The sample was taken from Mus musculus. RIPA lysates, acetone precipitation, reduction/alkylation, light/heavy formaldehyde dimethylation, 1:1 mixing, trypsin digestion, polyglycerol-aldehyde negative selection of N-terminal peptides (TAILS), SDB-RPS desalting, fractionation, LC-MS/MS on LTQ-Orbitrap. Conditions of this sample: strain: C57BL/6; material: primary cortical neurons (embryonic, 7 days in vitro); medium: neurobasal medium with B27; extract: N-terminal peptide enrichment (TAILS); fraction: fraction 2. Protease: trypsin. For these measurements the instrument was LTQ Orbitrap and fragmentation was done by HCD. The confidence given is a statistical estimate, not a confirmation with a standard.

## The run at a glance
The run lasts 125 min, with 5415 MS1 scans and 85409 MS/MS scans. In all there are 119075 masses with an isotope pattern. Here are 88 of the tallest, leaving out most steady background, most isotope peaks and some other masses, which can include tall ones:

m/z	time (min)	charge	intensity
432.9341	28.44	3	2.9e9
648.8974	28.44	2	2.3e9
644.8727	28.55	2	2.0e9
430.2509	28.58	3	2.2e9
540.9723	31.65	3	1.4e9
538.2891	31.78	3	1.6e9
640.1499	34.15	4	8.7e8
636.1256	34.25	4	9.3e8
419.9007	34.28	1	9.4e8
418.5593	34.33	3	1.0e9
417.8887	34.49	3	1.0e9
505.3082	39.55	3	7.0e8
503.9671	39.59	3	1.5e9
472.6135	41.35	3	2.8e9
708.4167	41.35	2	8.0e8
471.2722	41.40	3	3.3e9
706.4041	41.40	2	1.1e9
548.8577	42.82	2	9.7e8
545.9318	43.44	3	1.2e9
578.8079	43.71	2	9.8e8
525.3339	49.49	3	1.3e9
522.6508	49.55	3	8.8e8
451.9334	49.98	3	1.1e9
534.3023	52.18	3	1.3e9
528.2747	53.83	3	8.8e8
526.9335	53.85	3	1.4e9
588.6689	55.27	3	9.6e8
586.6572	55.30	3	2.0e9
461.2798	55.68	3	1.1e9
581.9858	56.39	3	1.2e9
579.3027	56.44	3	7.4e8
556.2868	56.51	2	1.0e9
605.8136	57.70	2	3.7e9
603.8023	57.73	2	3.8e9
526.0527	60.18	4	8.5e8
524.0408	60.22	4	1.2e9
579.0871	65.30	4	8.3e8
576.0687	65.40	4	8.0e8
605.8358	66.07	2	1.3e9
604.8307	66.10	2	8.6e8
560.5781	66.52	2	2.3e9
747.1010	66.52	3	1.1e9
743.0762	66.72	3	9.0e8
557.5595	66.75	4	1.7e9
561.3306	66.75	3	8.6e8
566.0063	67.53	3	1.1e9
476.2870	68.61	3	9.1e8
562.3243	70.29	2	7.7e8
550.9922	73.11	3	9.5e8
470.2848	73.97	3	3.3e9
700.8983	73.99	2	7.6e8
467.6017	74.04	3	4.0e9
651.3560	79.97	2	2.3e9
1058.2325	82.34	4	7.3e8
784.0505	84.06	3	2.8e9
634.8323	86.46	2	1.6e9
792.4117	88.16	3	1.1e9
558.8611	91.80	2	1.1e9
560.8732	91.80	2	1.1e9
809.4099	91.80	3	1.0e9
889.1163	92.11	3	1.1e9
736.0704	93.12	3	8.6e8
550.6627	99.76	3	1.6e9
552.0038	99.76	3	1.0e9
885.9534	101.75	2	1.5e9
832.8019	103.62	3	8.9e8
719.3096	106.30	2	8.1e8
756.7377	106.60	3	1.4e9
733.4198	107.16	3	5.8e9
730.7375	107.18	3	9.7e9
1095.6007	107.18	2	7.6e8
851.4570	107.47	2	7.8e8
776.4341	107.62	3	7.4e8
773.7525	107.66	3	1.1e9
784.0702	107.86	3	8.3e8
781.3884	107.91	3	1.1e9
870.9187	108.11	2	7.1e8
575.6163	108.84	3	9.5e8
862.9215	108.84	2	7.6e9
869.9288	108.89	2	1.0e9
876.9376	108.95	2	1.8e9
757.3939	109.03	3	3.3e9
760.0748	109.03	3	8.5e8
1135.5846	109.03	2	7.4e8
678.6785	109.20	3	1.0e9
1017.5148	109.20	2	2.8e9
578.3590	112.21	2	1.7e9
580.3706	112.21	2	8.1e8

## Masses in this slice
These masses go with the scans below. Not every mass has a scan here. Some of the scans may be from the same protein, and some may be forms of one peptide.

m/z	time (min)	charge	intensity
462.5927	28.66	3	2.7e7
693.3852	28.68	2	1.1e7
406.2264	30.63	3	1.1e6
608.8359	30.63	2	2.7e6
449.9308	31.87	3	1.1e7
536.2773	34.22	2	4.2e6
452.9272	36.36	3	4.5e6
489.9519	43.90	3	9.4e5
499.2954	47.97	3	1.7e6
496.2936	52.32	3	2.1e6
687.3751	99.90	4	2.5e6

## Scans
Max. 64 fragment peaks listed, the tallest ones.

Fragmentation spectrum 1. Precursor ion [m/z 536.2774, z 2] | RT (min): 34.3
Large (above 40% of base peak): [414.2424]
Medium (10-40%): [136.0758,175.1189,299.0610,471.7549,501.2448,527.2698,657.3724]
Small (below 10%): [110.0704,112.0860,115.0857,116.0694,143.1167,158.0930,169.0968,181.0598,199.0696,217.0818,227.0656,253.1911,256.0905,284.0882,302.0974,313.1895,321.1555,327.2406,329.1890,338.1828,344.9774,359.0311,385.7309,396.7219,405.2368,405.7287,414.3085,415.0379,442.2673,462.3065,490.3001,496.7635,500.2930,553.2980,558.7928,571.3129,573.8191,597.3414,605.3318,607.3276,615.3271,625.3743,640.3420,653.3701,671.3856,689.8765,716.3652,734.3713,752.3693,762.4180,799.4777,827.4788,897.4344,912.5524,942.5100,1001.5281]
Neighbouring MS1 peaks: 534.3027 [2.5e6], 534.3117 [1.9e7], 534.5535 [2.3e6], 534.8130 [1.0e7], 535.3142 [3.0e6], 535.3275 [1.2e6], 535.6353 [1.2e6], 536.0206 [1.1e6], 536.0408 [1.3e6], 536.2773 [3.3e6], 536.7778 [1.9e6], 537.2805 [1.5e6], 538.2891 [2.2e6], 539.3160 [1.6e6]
Assigned peaks: 175.1189: y1; 338.1828: y2; 501.2448: y3; 657.3724: y4; 329.1890: y4^2; 385.7309: y5^2; 827.4788: y6; 414.2424: y6^2; 942.5100: y7; 471.7549: y7^2; 302.0974: b3; 571.3129: b5; 734.3713: b6; 897.4344: b7; 158.0930: y1-NH3; 321.1555: y2-NH3; 640.3420: y4-NH3; 405.7287: y6-NH3^2; 227.0656: b2-H2O; 284.0882: b3-H2O; 553.2980: b5-H2O; 716.3652: b6-H2O; 217.0818: a2; 527.2698: precursor-H2O^2; 327.2406: internal-GLK(+28.03); 442.2673: internal-DGLK(+28.03); 490.3001: internal-GLK(+28.03)Y; 112.0860: immonium R-NH3; 136.0758: immonium Y
Call: EDGLK(+28.03)YYR
Confidence in the match: 0.90
Source protein: Pyruvate dehydrogenase E1 component subunit alpha, somatic form, mitochondrial (Pdha1, P35486)

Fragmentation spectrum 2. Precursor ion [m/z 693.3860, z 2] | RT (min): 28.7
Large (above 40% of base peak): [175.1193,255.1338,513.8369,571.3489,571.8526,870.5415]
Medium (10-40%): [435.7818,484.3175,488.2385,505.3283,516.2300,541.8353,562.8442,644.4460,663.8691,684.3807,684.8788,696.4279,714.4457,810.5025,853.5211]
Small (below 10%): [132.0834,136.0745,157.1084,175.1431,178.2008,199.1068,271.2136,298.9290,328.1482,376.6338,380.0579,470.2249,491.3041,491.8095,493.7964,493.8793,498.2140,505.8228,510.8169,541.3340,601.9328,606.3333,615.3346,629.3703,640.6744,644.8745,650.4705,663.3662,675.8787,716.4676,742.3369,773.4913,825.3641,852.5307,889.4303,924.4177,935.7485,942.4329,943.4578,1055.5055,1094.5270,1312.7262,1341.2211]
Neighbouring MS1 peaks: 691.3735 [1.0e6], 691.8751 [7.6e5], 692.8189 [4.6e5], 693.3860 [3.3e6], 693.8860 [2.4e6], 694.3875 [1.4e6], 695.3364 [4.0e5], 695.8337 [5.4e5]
Assigned peaks: 175.1193: y1; 644.4460: y5; 773.4913: y6; 870.5415: y7; 435.7818: y7^2; 513.8369: y8^2; 571.3489: y9^2; 516.2300: b4; 742.3369: b6; 942.4329: b8; 1055.5055: b9; 606.3333: b10^2; 157.1084: y1-H2O; 852.5307: y7-H2O; 853.5211: y7-NH3; 505.3283: y8-NH3^2; 562.8442: y9-NH3^2; 498.2140: b4-H2O; 825.3641: b7-H2O; 924.4177: b8-H2O; 488.2385: a4; 684.3807: precursor-H2O^2; 684.8788: precursor-NH3^2; 328.1482: internal-PET; 696.4279: internal-PETVIK(+28.03); 571.8526: y9^2+i
Call: EDDK(+28.03)PETVIK(+28.03)R
Confidence in the match: 0.90
Source protein: GTP:AMP phosphotransferase AK3, mitochondrial (Ak3, Q9WTP7)

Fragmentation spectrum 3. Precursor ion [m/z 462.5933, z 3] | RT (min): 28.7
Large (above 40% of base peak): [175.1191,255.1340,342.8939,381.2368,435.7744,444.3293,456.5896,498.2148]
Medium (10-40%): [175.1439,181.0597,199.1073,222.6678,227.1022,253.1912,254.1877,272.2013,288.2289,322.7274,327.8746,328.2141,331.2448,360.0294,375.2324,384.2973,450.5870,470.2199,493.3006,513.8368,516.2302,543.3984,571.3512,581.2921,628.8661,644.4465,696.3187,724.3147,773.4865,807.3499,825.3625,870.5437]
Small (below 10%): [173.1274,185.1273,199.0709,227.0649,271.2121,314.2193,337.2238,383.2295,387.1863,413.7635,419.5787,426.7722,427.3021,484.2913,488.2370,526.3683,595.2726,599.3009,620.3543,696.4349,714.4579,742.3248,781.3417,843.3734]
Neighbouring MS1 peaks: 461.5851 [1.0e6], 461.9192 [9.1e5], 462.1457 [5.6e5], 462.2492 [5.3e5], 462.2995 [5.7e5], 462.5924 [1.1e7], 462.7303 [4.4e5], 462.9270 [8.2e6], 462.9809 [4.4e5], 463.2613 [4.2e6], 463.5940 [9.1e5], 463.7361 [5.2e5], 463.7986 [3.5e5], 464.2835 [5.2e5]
Same neutral mass as scan 2, at another charge and at about the same time. Shared peaks include that scan's b6, y1, y5, y6, y7, y7^2, y8^2 and y9^2.
Assigned peaks: 175.1191: y1; 331.2448: y2; 444.3293: y3; 222.6678: y3^2; 543.3984: y4; 272.2013: y4^2; 644.4465: y5; 322.7274: y5^2; 773.4865: y6; 870.5437: y7; 435.7744: y7^2; 513.8368: y8^2; 342.8939: y8^3; 571.3512: y9^2; 381.2368: y9^3; 628.8661: y10^2; 419.5787: y10^3; 516.2302: b4; 742.3248: b6; 843.3734: b7; 314.2193: y2-NH3; 427.3021: y3-NH3; 526.3683: y4-NH3; 426.7722: y7-H2O^2; 620.3543: y10-NH3^2; 227.0649: b2-H2O; 498.2148: b4-H2O; 595.2726: b5-H2O; 724.3147: b6-H2O; 825.3625: b7-H2O; 488.2370: a4; 456.5896: precursor-H2O^3; 199.1073: internal-PE-CO; 227.1022: internal-PE; 254.1877: internal-K(+28.03)P; 383.2295: internal-K(+28.03)PE; 387.1863: internal-DDK(+28.03)
Call: EDDK(+28.03)PETVIK(+28.03)R
Confidence in the match: 0.90
Source protein: GTP:AMP phosphotransferase AK3, mitochondrial (Ak3, Q9WTP7)

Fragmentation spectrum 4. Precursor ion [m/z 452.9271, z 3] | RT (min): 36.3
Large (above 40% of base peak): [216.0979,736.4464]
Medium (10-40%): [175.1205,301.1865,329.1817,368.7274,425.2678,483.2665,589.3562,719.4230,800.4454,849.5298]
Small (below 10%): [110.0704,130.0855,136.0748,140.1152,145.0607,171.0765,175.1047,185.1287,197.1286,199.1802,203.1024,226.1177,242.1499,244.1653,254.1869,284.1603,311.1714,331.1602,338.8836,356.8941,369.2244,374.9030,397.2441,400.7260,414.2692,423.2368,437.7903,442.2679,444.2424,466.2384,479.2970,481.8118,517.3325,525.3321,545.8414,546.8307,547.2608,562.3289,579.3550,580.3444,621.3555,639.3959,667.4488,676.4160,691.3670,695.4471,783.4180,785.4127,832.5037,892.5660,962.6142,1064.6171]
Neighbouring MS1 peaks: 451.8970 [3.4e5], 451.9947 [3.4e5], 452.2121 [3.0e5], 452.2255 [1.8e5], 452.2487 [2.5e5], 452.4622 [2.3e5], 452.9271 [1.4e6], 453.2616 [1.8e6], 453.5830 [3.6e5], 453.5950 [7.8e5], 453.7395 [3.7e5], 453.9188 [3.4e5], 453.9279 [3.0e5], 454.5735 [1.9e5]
Assigned peaks: 175.1205: y1; 547.2608: y4; 800.4454: y6; 400.7260: y6^2; 621.3555: y11^2; 203.1024: b2; 331.1602: b4; 444.2424: b5; 483.2665: y4-CH4SO; 639.3959: y5-CH4SO; 736.4464: y6-CH4SO; 783.4180: y6-NH3; 368.7274: y6-CH4SO^2; 849.5298: y7-CH4SO; 962.6142: y8-CH4SO; 589.3562: y11-CH4SO^2; 397.2441: b8-NH3^2; 175.1047: a2
Call: (+28.03)-SSGALLPK(+28.03)PQM(+15.99)R
Confidence in the match: 0.40
Other candidates: none of these, 0.60
Source protein: Cytochrome c oxidase subunit 6C (Cox6c, Q9CPQ1), if the peptide is right

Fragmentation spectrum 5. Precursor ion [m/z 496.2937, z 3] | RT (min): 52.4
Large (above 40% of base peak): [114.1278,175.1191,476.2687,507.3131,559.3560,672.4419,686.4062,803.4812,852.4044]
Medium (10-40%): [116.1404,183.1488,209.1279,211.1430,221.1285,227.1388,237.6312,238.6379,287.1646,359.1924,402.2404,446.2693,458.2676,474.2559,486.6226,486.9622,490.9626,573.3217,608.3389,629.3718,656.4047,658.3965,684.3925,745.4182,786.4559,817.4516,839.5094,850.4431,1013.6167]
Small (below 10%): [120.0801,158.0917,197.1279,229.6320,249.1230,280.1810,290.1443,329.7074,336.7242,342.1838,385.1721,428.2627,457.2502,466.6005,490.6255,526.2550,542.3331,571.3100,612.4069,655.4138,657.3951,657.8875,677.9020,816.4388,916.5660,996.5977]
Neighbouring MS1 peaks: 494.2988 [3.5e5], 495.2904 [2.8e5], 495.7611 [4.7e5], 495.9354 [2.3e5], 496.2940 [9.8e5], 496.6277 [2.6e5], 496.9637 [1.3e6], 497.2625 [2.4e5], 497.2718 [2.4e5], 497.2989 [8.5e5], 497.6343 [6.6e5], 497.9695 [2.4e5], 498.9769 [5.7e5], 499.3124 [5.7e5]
Assigned peaks: 175.1191: y1; 290.1443: y2; 446.2693: y3; 559.3560: y4; 280.1810: y4^2; 672.4419: y5; 336.7242: y5^2; 803.4812: y6; 402.2404: y6^2; 916.5660: y7; 1013.6167: y8; 507.3131: y8^2; 608.3389: y10^2; 686.4062: y11^2; 474.2559: b4; 237.6312: b4^2; 571.3100: b5; 684.3925: b6; 158.0917: y1-NH3; 428.2627: y3-H2O; 542.3331: y4-NH3; 655.4138: y5-NH3; 786.4559: y6-NH3; 996.5977: y8-NH3; 183.1488: internal-PI-CO; 211.1430: internal-PI; 342.1838: internal-PIM; 359.1924: internal-K(+28.03)SD
Call: (+28.03)-SK(+28.03)SDPIMLLK(+28.03)DR
Confidence in the match: 0.90
Source protein: Pyruvate dehydrogenase E1 component subunit alpha, somatic form, mitochondrial (Pdha1, P35486)

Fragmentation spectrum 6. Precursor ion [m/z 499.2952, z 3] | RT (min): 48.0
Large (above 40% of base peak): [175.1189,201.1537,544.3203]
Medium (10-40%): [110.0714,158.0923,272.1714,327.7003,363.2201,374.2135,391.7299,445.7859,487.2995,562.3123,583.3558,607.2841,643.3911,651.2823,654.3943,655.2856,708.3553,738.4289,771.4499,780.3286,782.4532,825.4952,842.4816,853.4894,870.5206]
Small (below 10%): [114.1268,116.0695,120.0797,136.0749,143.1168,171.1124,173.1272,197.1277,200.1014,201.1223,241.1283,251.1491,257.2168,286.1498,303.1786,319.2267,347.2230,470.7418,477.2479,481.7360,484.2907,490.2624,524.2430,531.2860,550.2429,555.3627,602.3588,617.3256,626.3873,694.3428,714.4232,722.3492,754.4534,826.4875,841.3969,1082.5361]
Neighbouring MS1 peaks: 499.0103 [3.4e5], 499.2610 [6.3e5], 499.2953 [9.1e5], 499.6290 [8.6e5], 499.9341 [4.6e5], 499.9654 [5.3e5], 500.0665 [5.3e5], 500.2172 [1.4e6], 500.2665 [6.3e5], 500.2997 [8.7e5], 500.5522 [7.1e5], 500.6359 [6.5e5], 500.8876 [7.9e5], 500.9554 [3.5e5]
Assigned peaks: 175.1189: y1; 303.1786: y2; 374.2135: y3; 487.2995: y4; 544.3203: y5; 643.3911: y6; 714.4232: y7; 771.4499: y8; 842.4816: y9; 484.2907: b4; 583.3558: b5; 654.3943: b6; 327.7003: b6^2; 363.2201: b7^2; 782.4532: b8; 391.7299: b8^2; 853.4894: b9; 158.0923: y1-NH3; 286.1498: y2-NH3; 555.3627: a5; 754.4534: a8; 825.4952: a9; 143.1168: internal-VA-CO; 171.1124: internal-VA; 173.1272: internal-TV-CO; 200.1014: internal-AQ; 201.1223: internal-TV
Call: (+28.03)-TRPTVAAGAVGLAQR
Confidence in the match: 0.90
Source protein: Medium-chain specific acyl-CoA dehydrogenase, mitochondrial (Acadm, P45952)

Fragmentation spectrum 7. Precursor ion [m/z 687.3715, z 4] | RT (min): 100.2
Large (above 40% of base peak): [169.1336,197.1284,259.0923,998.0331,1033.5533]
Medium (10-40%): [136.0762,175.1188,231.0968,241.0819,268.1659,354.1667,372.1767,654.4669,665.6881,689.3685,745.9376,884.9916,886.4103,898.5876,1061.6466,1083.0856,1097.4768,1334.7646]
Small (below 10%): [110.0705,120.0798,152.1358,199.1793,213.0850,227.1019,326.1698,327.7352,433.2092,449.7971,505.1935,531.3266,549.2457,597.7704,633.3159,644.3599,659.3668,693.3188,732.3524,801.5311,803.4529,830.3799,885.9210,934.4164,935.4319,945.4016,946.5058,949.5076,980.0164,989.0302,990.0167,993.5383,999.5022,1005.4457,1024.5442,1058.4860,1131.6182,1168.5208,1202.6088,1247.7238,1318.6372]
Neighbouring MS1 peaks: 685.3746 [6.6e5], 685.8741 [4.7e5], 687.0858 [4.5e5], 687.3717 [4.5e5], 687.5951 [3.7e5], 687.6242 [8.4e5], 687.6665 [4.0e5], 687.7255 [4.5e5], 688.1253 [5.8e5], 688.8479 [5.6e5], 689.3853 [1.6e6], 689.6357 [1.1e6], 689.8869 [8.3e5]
Assigned peaks: 175.1188: y1; 654.4669: y5; 327.7352: y5^2; 801.5311: y6; 898.5876: y7; 449.7971: y7^2; 1061.6466: y8; 531.3266: y8^2; 1247.7238: y10; 745.9376: y12^2; 803.4529: y13^2; 884.9916: y14^2; 949.5076: y15^2; 998.0331: y16^2; 665.6881: y16^3; 1033.5533: y17^2; 689.3685: y17^3; 1083.0856: y18^2; 1131.6182: y19^2; 259.0923: b2; 372.1767: b3; 659.3668: y11-NH3^2; 989.0302: y16-H2O^2; 1024.5442: y17-H2O^2; 241.0819: b2-H2O; 354.1667: b3-H2O; 231.0968: a2; 169.1336: internal-PV-CO; 197.1284: internal-PV; 227.1019: internal-PE; 268.1659: internal-PVA; 505.1935: internal-PEYD; 120.0798: immonium F; 136.0762: immonium Y
Call: EEIIPVAPEYDK(+28.03)SGEYPFPLIK(+28.03)R
Confidence in the match: 0.90
Source protein: Medium-chain specific acyl-CoA dehydrogenase, mitochondrial (Acadm, P45952)

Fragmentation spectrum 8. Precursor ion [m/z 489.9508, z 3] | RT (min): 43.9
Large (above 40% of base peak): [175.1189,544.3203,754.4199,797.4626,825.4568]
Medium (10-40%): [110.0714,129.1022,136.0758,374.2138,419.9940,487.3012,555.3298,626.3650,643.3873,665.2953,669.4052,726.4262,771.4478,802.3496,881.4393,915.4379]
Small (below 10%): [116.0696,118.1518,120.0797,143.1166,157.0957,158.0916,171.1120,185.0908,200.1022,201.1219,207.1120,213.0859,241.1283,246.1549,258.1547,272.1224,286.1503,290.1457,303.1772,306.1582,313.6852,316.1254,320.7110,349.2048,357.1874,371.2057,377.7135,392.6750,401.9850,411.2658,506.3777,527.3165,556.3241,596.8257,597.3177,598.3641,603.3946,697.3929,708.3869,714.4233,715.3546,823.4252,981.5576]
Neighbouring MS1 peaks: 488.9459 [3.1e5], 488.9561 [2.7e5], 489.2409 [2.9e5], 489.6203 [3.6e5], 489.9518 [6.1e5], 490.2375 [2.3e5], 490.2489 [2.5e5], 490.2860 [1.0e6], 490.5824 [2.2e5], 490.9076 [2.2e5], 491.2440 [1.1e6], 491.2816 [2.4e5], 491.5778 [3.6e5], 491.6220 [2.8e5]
Against scan 6, the neutral mass is about 28.03 Da lighter. Recurring here: that scan's y1, y2, y3, y4, y5, y6, y7 and y8. Shifted by that mass, divided by the ion's charge: that scan's b5 to 555.3298, b6 to 626.3650, b6^2 to 313.6852, b7^2 to 349.2048, b8 to 754.4199.
Assigned peaks: 175.1189: y1; 303.1772: y2; 374.2138: y3; 487.3012: y4; 544.3203: y5; 643.3873: y6; 714.4233: y7; 771.4478: y8; 258.1547: b2; 555.3298: b5; 626.3650: b6; 313.6852: b6^2; 697.3929: b7; 349.2048: b7^2; 754.4199: b8; 377.7135: b8^2; 825.4568: b9; 981.5576: b11; 158.0916: y1-NH3; 286.1503: y2-NH3; 357.1874: y3-NH3; 241.1283: b2-NH3; 598.3641: a6; 669.4052: a7; 726.4262: a8; 797.4626: a9; 129.1022: internal-VG-CO; 143.1166: internal-VA-CO; 157.0957: internal-VG; 171.1120: internal-VA; 200.1022: internal-AQ; 201.1219: internal-TV
Call: TRPTVAAGAVGLAQR
Confidence in the match: 0.99
Source protein: Medium-chain specific acyl-CoA dehydrogenase, mitochondrial (Acadm, P45952)

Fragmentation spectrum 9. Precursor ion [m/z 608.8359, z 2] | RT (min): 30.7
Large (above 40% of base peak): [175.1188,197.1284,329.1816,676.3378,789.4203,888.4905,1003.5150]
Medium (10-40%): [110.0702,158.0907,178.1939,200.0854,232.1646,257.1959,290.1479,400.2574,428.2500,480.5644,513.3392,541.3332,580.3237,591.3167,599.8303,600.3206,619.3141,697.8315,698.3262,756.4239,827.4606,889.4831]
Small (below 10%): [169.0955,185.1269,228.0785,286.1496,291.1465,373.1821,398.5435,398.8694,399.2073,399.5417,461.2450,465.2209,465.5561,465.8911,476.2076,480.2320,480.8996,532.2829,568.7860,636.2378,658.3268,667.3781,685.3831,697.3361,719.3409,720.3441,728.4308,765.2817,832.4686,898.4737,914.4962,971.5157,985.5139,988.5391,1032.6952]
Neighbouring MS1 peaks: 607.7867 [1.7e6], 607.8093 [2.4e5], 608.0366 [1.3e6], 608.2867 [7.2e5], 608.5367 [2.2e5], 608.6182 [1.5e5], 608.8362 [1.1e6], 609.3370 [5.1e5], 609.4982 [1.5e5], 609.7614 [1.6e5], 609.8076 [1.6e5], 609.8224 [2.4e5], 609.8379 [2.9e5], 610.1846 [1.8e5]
Assigned peaks: 175.1188: y1; 461.2450: y5; 532.2829: y6; 619.3141: y7; 676.3378: y8; 789.4203: y9; 888.4905: y10; 1003.5150: y11; 580.3237: y12^2; 329.1816: b3; 428.2500: b4; 541.3332: b5; 685.3831: b7; 756.4239: b8; 827.4606: b9; 914.4962: b10; 971.5157: b11; 158.0907: y1-NH3; 286.1496: y3-NH3; 373.1821: y4-NH3; 658.3268: y8-H2O; 985.5139: y11-H2O; 197.1284: b2-NH3; 667.3781: b7-H2O; 400.2574: a4; 513.3392: a5; 728.4308: a8; 599.8303: precursor-H2O^2; 600.3206: precursor-NH3^2
Call: GK(+28.03)DVLGSAASGAR
Confidence in the match: 0.90
Source protein: Calcium-dependent secretion activator 1 (Cadps, Q80TJ1)

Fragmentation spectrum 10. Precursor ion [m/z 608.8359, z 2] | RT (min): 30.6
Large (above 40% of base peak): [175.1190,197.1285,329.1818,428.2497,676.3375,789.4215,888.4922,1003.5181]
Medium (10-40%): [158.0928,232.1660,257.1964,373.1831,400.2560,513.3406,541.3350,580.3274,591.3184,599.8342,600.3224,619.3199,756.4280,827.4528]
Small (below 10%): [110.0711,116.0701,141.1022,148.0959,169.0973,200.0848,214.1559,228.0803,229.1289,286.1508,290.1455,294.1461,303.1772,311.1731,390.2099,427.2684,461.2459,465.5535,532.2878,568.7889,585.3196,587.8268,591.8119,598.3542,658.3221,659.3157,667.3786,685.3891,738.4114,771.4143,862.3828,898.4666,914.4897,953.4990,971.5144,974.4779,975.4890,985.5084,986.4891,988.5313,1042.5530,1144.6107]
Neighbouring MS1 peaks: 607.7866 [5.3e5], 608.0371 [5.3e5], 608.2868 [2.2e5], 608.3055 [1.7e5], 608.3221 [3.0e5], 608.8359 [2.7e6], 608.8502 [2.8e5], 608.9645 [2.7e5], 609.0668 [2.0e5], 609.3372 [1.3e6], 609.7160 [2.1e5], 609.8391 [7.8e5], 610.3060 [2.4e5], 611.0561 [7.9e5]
Same precursor as scan 9 and at about the same time. Shared peaks include that scan's y5, y6, y7, y8, y9, y10, y11 and y12^2.
Assigned peaks: 175.1190: y1; 303.1772: y3; 390.2099: y4; 461.2459: y5; 532.2878: y6; 619.3199: y7; 676.3375: y8; 789.4215: y9; 888.4922: y10; 1003.5181: y11; 580.3274: y12^2; 214.1559: b2; 329.1818: b3; 428.2497: b4; 541.3350: b5; 598.3542: b6; 685.3891: b7; 756.4280: b8; 827.4528: b9; 914.4897: b10; 971.5144: b11; 1042.5530: b12; 158.0928: y1-NH3; 229.1289: y2-NH3; 286.1508: y3-NH3; 373.1831: y4-NH3; 658.3221: y8-H2O; 659.3157: y8-NH3; 771.4143: y9-H2O; 985.5084: y11-H2O; 986.4891: y11-NH3; 197.1285: b2-NH3; 311.1731: b3-H2O; 667.3786: b7-H2O; 738.4114: b8-H2O; 953.4990: b11-H2O; 400.2560: a4; 513.3406: a5; 599.8342: precursor-H2O^2; 600.3224: precursor-NH3^2
Call: GK(+28.03)DVLGSAASGAR
Confidence in the match: 0.90
Source protein: Calcium-dependent secretion activator 1 (Cadps, Q80TJ1)

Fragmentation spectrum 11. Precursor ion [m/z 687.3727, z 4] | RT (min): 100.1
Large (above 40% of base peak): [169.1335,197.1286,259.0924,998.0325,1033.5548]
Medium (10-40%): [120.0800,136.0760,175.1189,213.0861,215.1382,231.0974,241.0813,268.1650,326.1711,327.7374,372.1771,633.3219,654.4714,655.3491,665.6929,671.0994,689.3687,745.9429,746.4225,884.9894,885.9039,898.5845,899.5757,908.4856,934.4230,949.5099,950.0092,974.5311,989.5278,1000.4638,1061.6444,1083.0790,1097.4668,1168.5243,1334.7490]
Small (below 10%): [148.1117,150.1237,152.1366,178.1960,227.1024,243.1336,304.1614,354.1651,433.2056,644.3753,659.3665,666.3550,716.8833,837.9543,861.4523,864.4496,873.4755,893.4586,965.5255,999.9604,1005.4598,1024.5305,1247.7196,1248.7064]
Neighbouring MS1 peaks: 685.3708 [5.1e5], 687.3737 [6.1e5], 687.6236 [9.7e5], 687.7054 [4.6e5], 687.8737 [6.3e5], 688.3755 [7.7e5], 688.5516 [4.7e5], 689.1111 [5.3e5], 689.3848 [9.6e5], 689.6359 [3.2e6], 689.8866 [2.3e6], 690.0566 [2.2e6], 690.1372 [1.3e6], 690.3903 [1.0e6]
The same precursor as scan 7 and at about the same time. Shared peaks include that scan's y12^2, y14^2, y15^2, y16^2, y16^3, y17^2, y17^3 and y18^2.
Assigned peaks: 175.1189: y1; 654.4714: y5; 327.7374: y5^2; 898.5845: y7; 1061.6444: y8; 1247.7196: y10; 1334.7490: y11; 745.9429: y12^2; 884.9894: y14^2; 949.5099: y15^2; 998.0325: y16^2; 665.6929: y16^3; 1033.5548: y17^2; 689.3687: y17^3; 1083.0790: y18^2; 259.0924: b2; 372.1771: b3; 659.3665: y11-NH3^2; 989.5278: y16-NH3^2; 241.0813: b2-H2O; 354.1651: b3-H2O; 231.0974: a2; 169.1335: internal-PV-CO; 197.1286: internal-PV; 215.1382: internal-EI-CO; 227.1024: internal-PE; 243.1336: internal-EI; 268.1650: internal-PVA; 120.0800: immonium F; 136.0760: immonium Y; 950.0092: y15^2+i
Call: EEIIPVAPEYDK(+28.03)SGEYPFPLIK(+28.03)R
Confidence in the match: 0.90
Source protein: Medium-chain specific acyl-CoA dehydrogenase, mitochondrial (Acadm, P45952)

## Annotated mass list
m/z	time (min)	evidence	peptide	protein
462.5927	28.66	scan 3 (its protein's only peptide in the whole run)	EDDK(+28.03)PETVIK(+28.03)R	Ak3 (rests on one peptide)
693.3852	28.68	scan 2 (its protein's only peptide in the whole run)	EDDK(+28.03)PETVIK(+28.03)R	Ak3 (rests on one peptide)
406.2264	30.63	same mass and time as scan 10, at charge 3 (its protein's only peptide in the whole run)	GK(+28.03)DVLGSAASGAR	Cadps (rests on one peptide)
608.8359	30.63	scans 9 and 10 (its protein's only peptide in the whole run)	GK(+28.03)DVLGSAASGAR	Cadps (rests on one peptide)
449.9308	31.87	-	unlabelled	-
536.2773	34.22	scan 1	EDGLK(+28.03)YYR	Pdha1
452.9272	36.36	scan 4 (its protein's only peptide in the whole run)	(+28.03)-SSGALLPK(+28.03)PQM(+15.99)R (only a guess)	Cox6c, if the peptide is right (rests on one peptide)
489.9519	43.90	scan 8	TRPTVAAGAVGLAQR	Acadm
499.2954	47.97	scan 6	(+28.03)-TRPTVAAGAVGLAQR	Acadm
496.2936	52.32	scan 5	(+28.03)-SK(+28.03)SDPIMLLK(+28.03)DR	Pdha1
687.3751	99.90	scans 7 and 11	EEIIPVAPEYDK(+28.03)SGEYPFPLIK(+28.03)R	Acadm

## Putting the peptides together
- Scans 1 and 5: 2 peptides of Pyruvate dehydrogenase E1 component subunit alpha, somatic form, mitochondrial (Pdha1, P35486). These scans cover residues 59-66 and 312-323 of its 390 residues.
- Scans 6, 7, 8 and 11: 2 peptides of Medium-chain specific acyl-CoA dehydrogenase, mitochondrial (Acadm, P45952). These scans cover residues 58-80 and 280-294 of its 421 residues.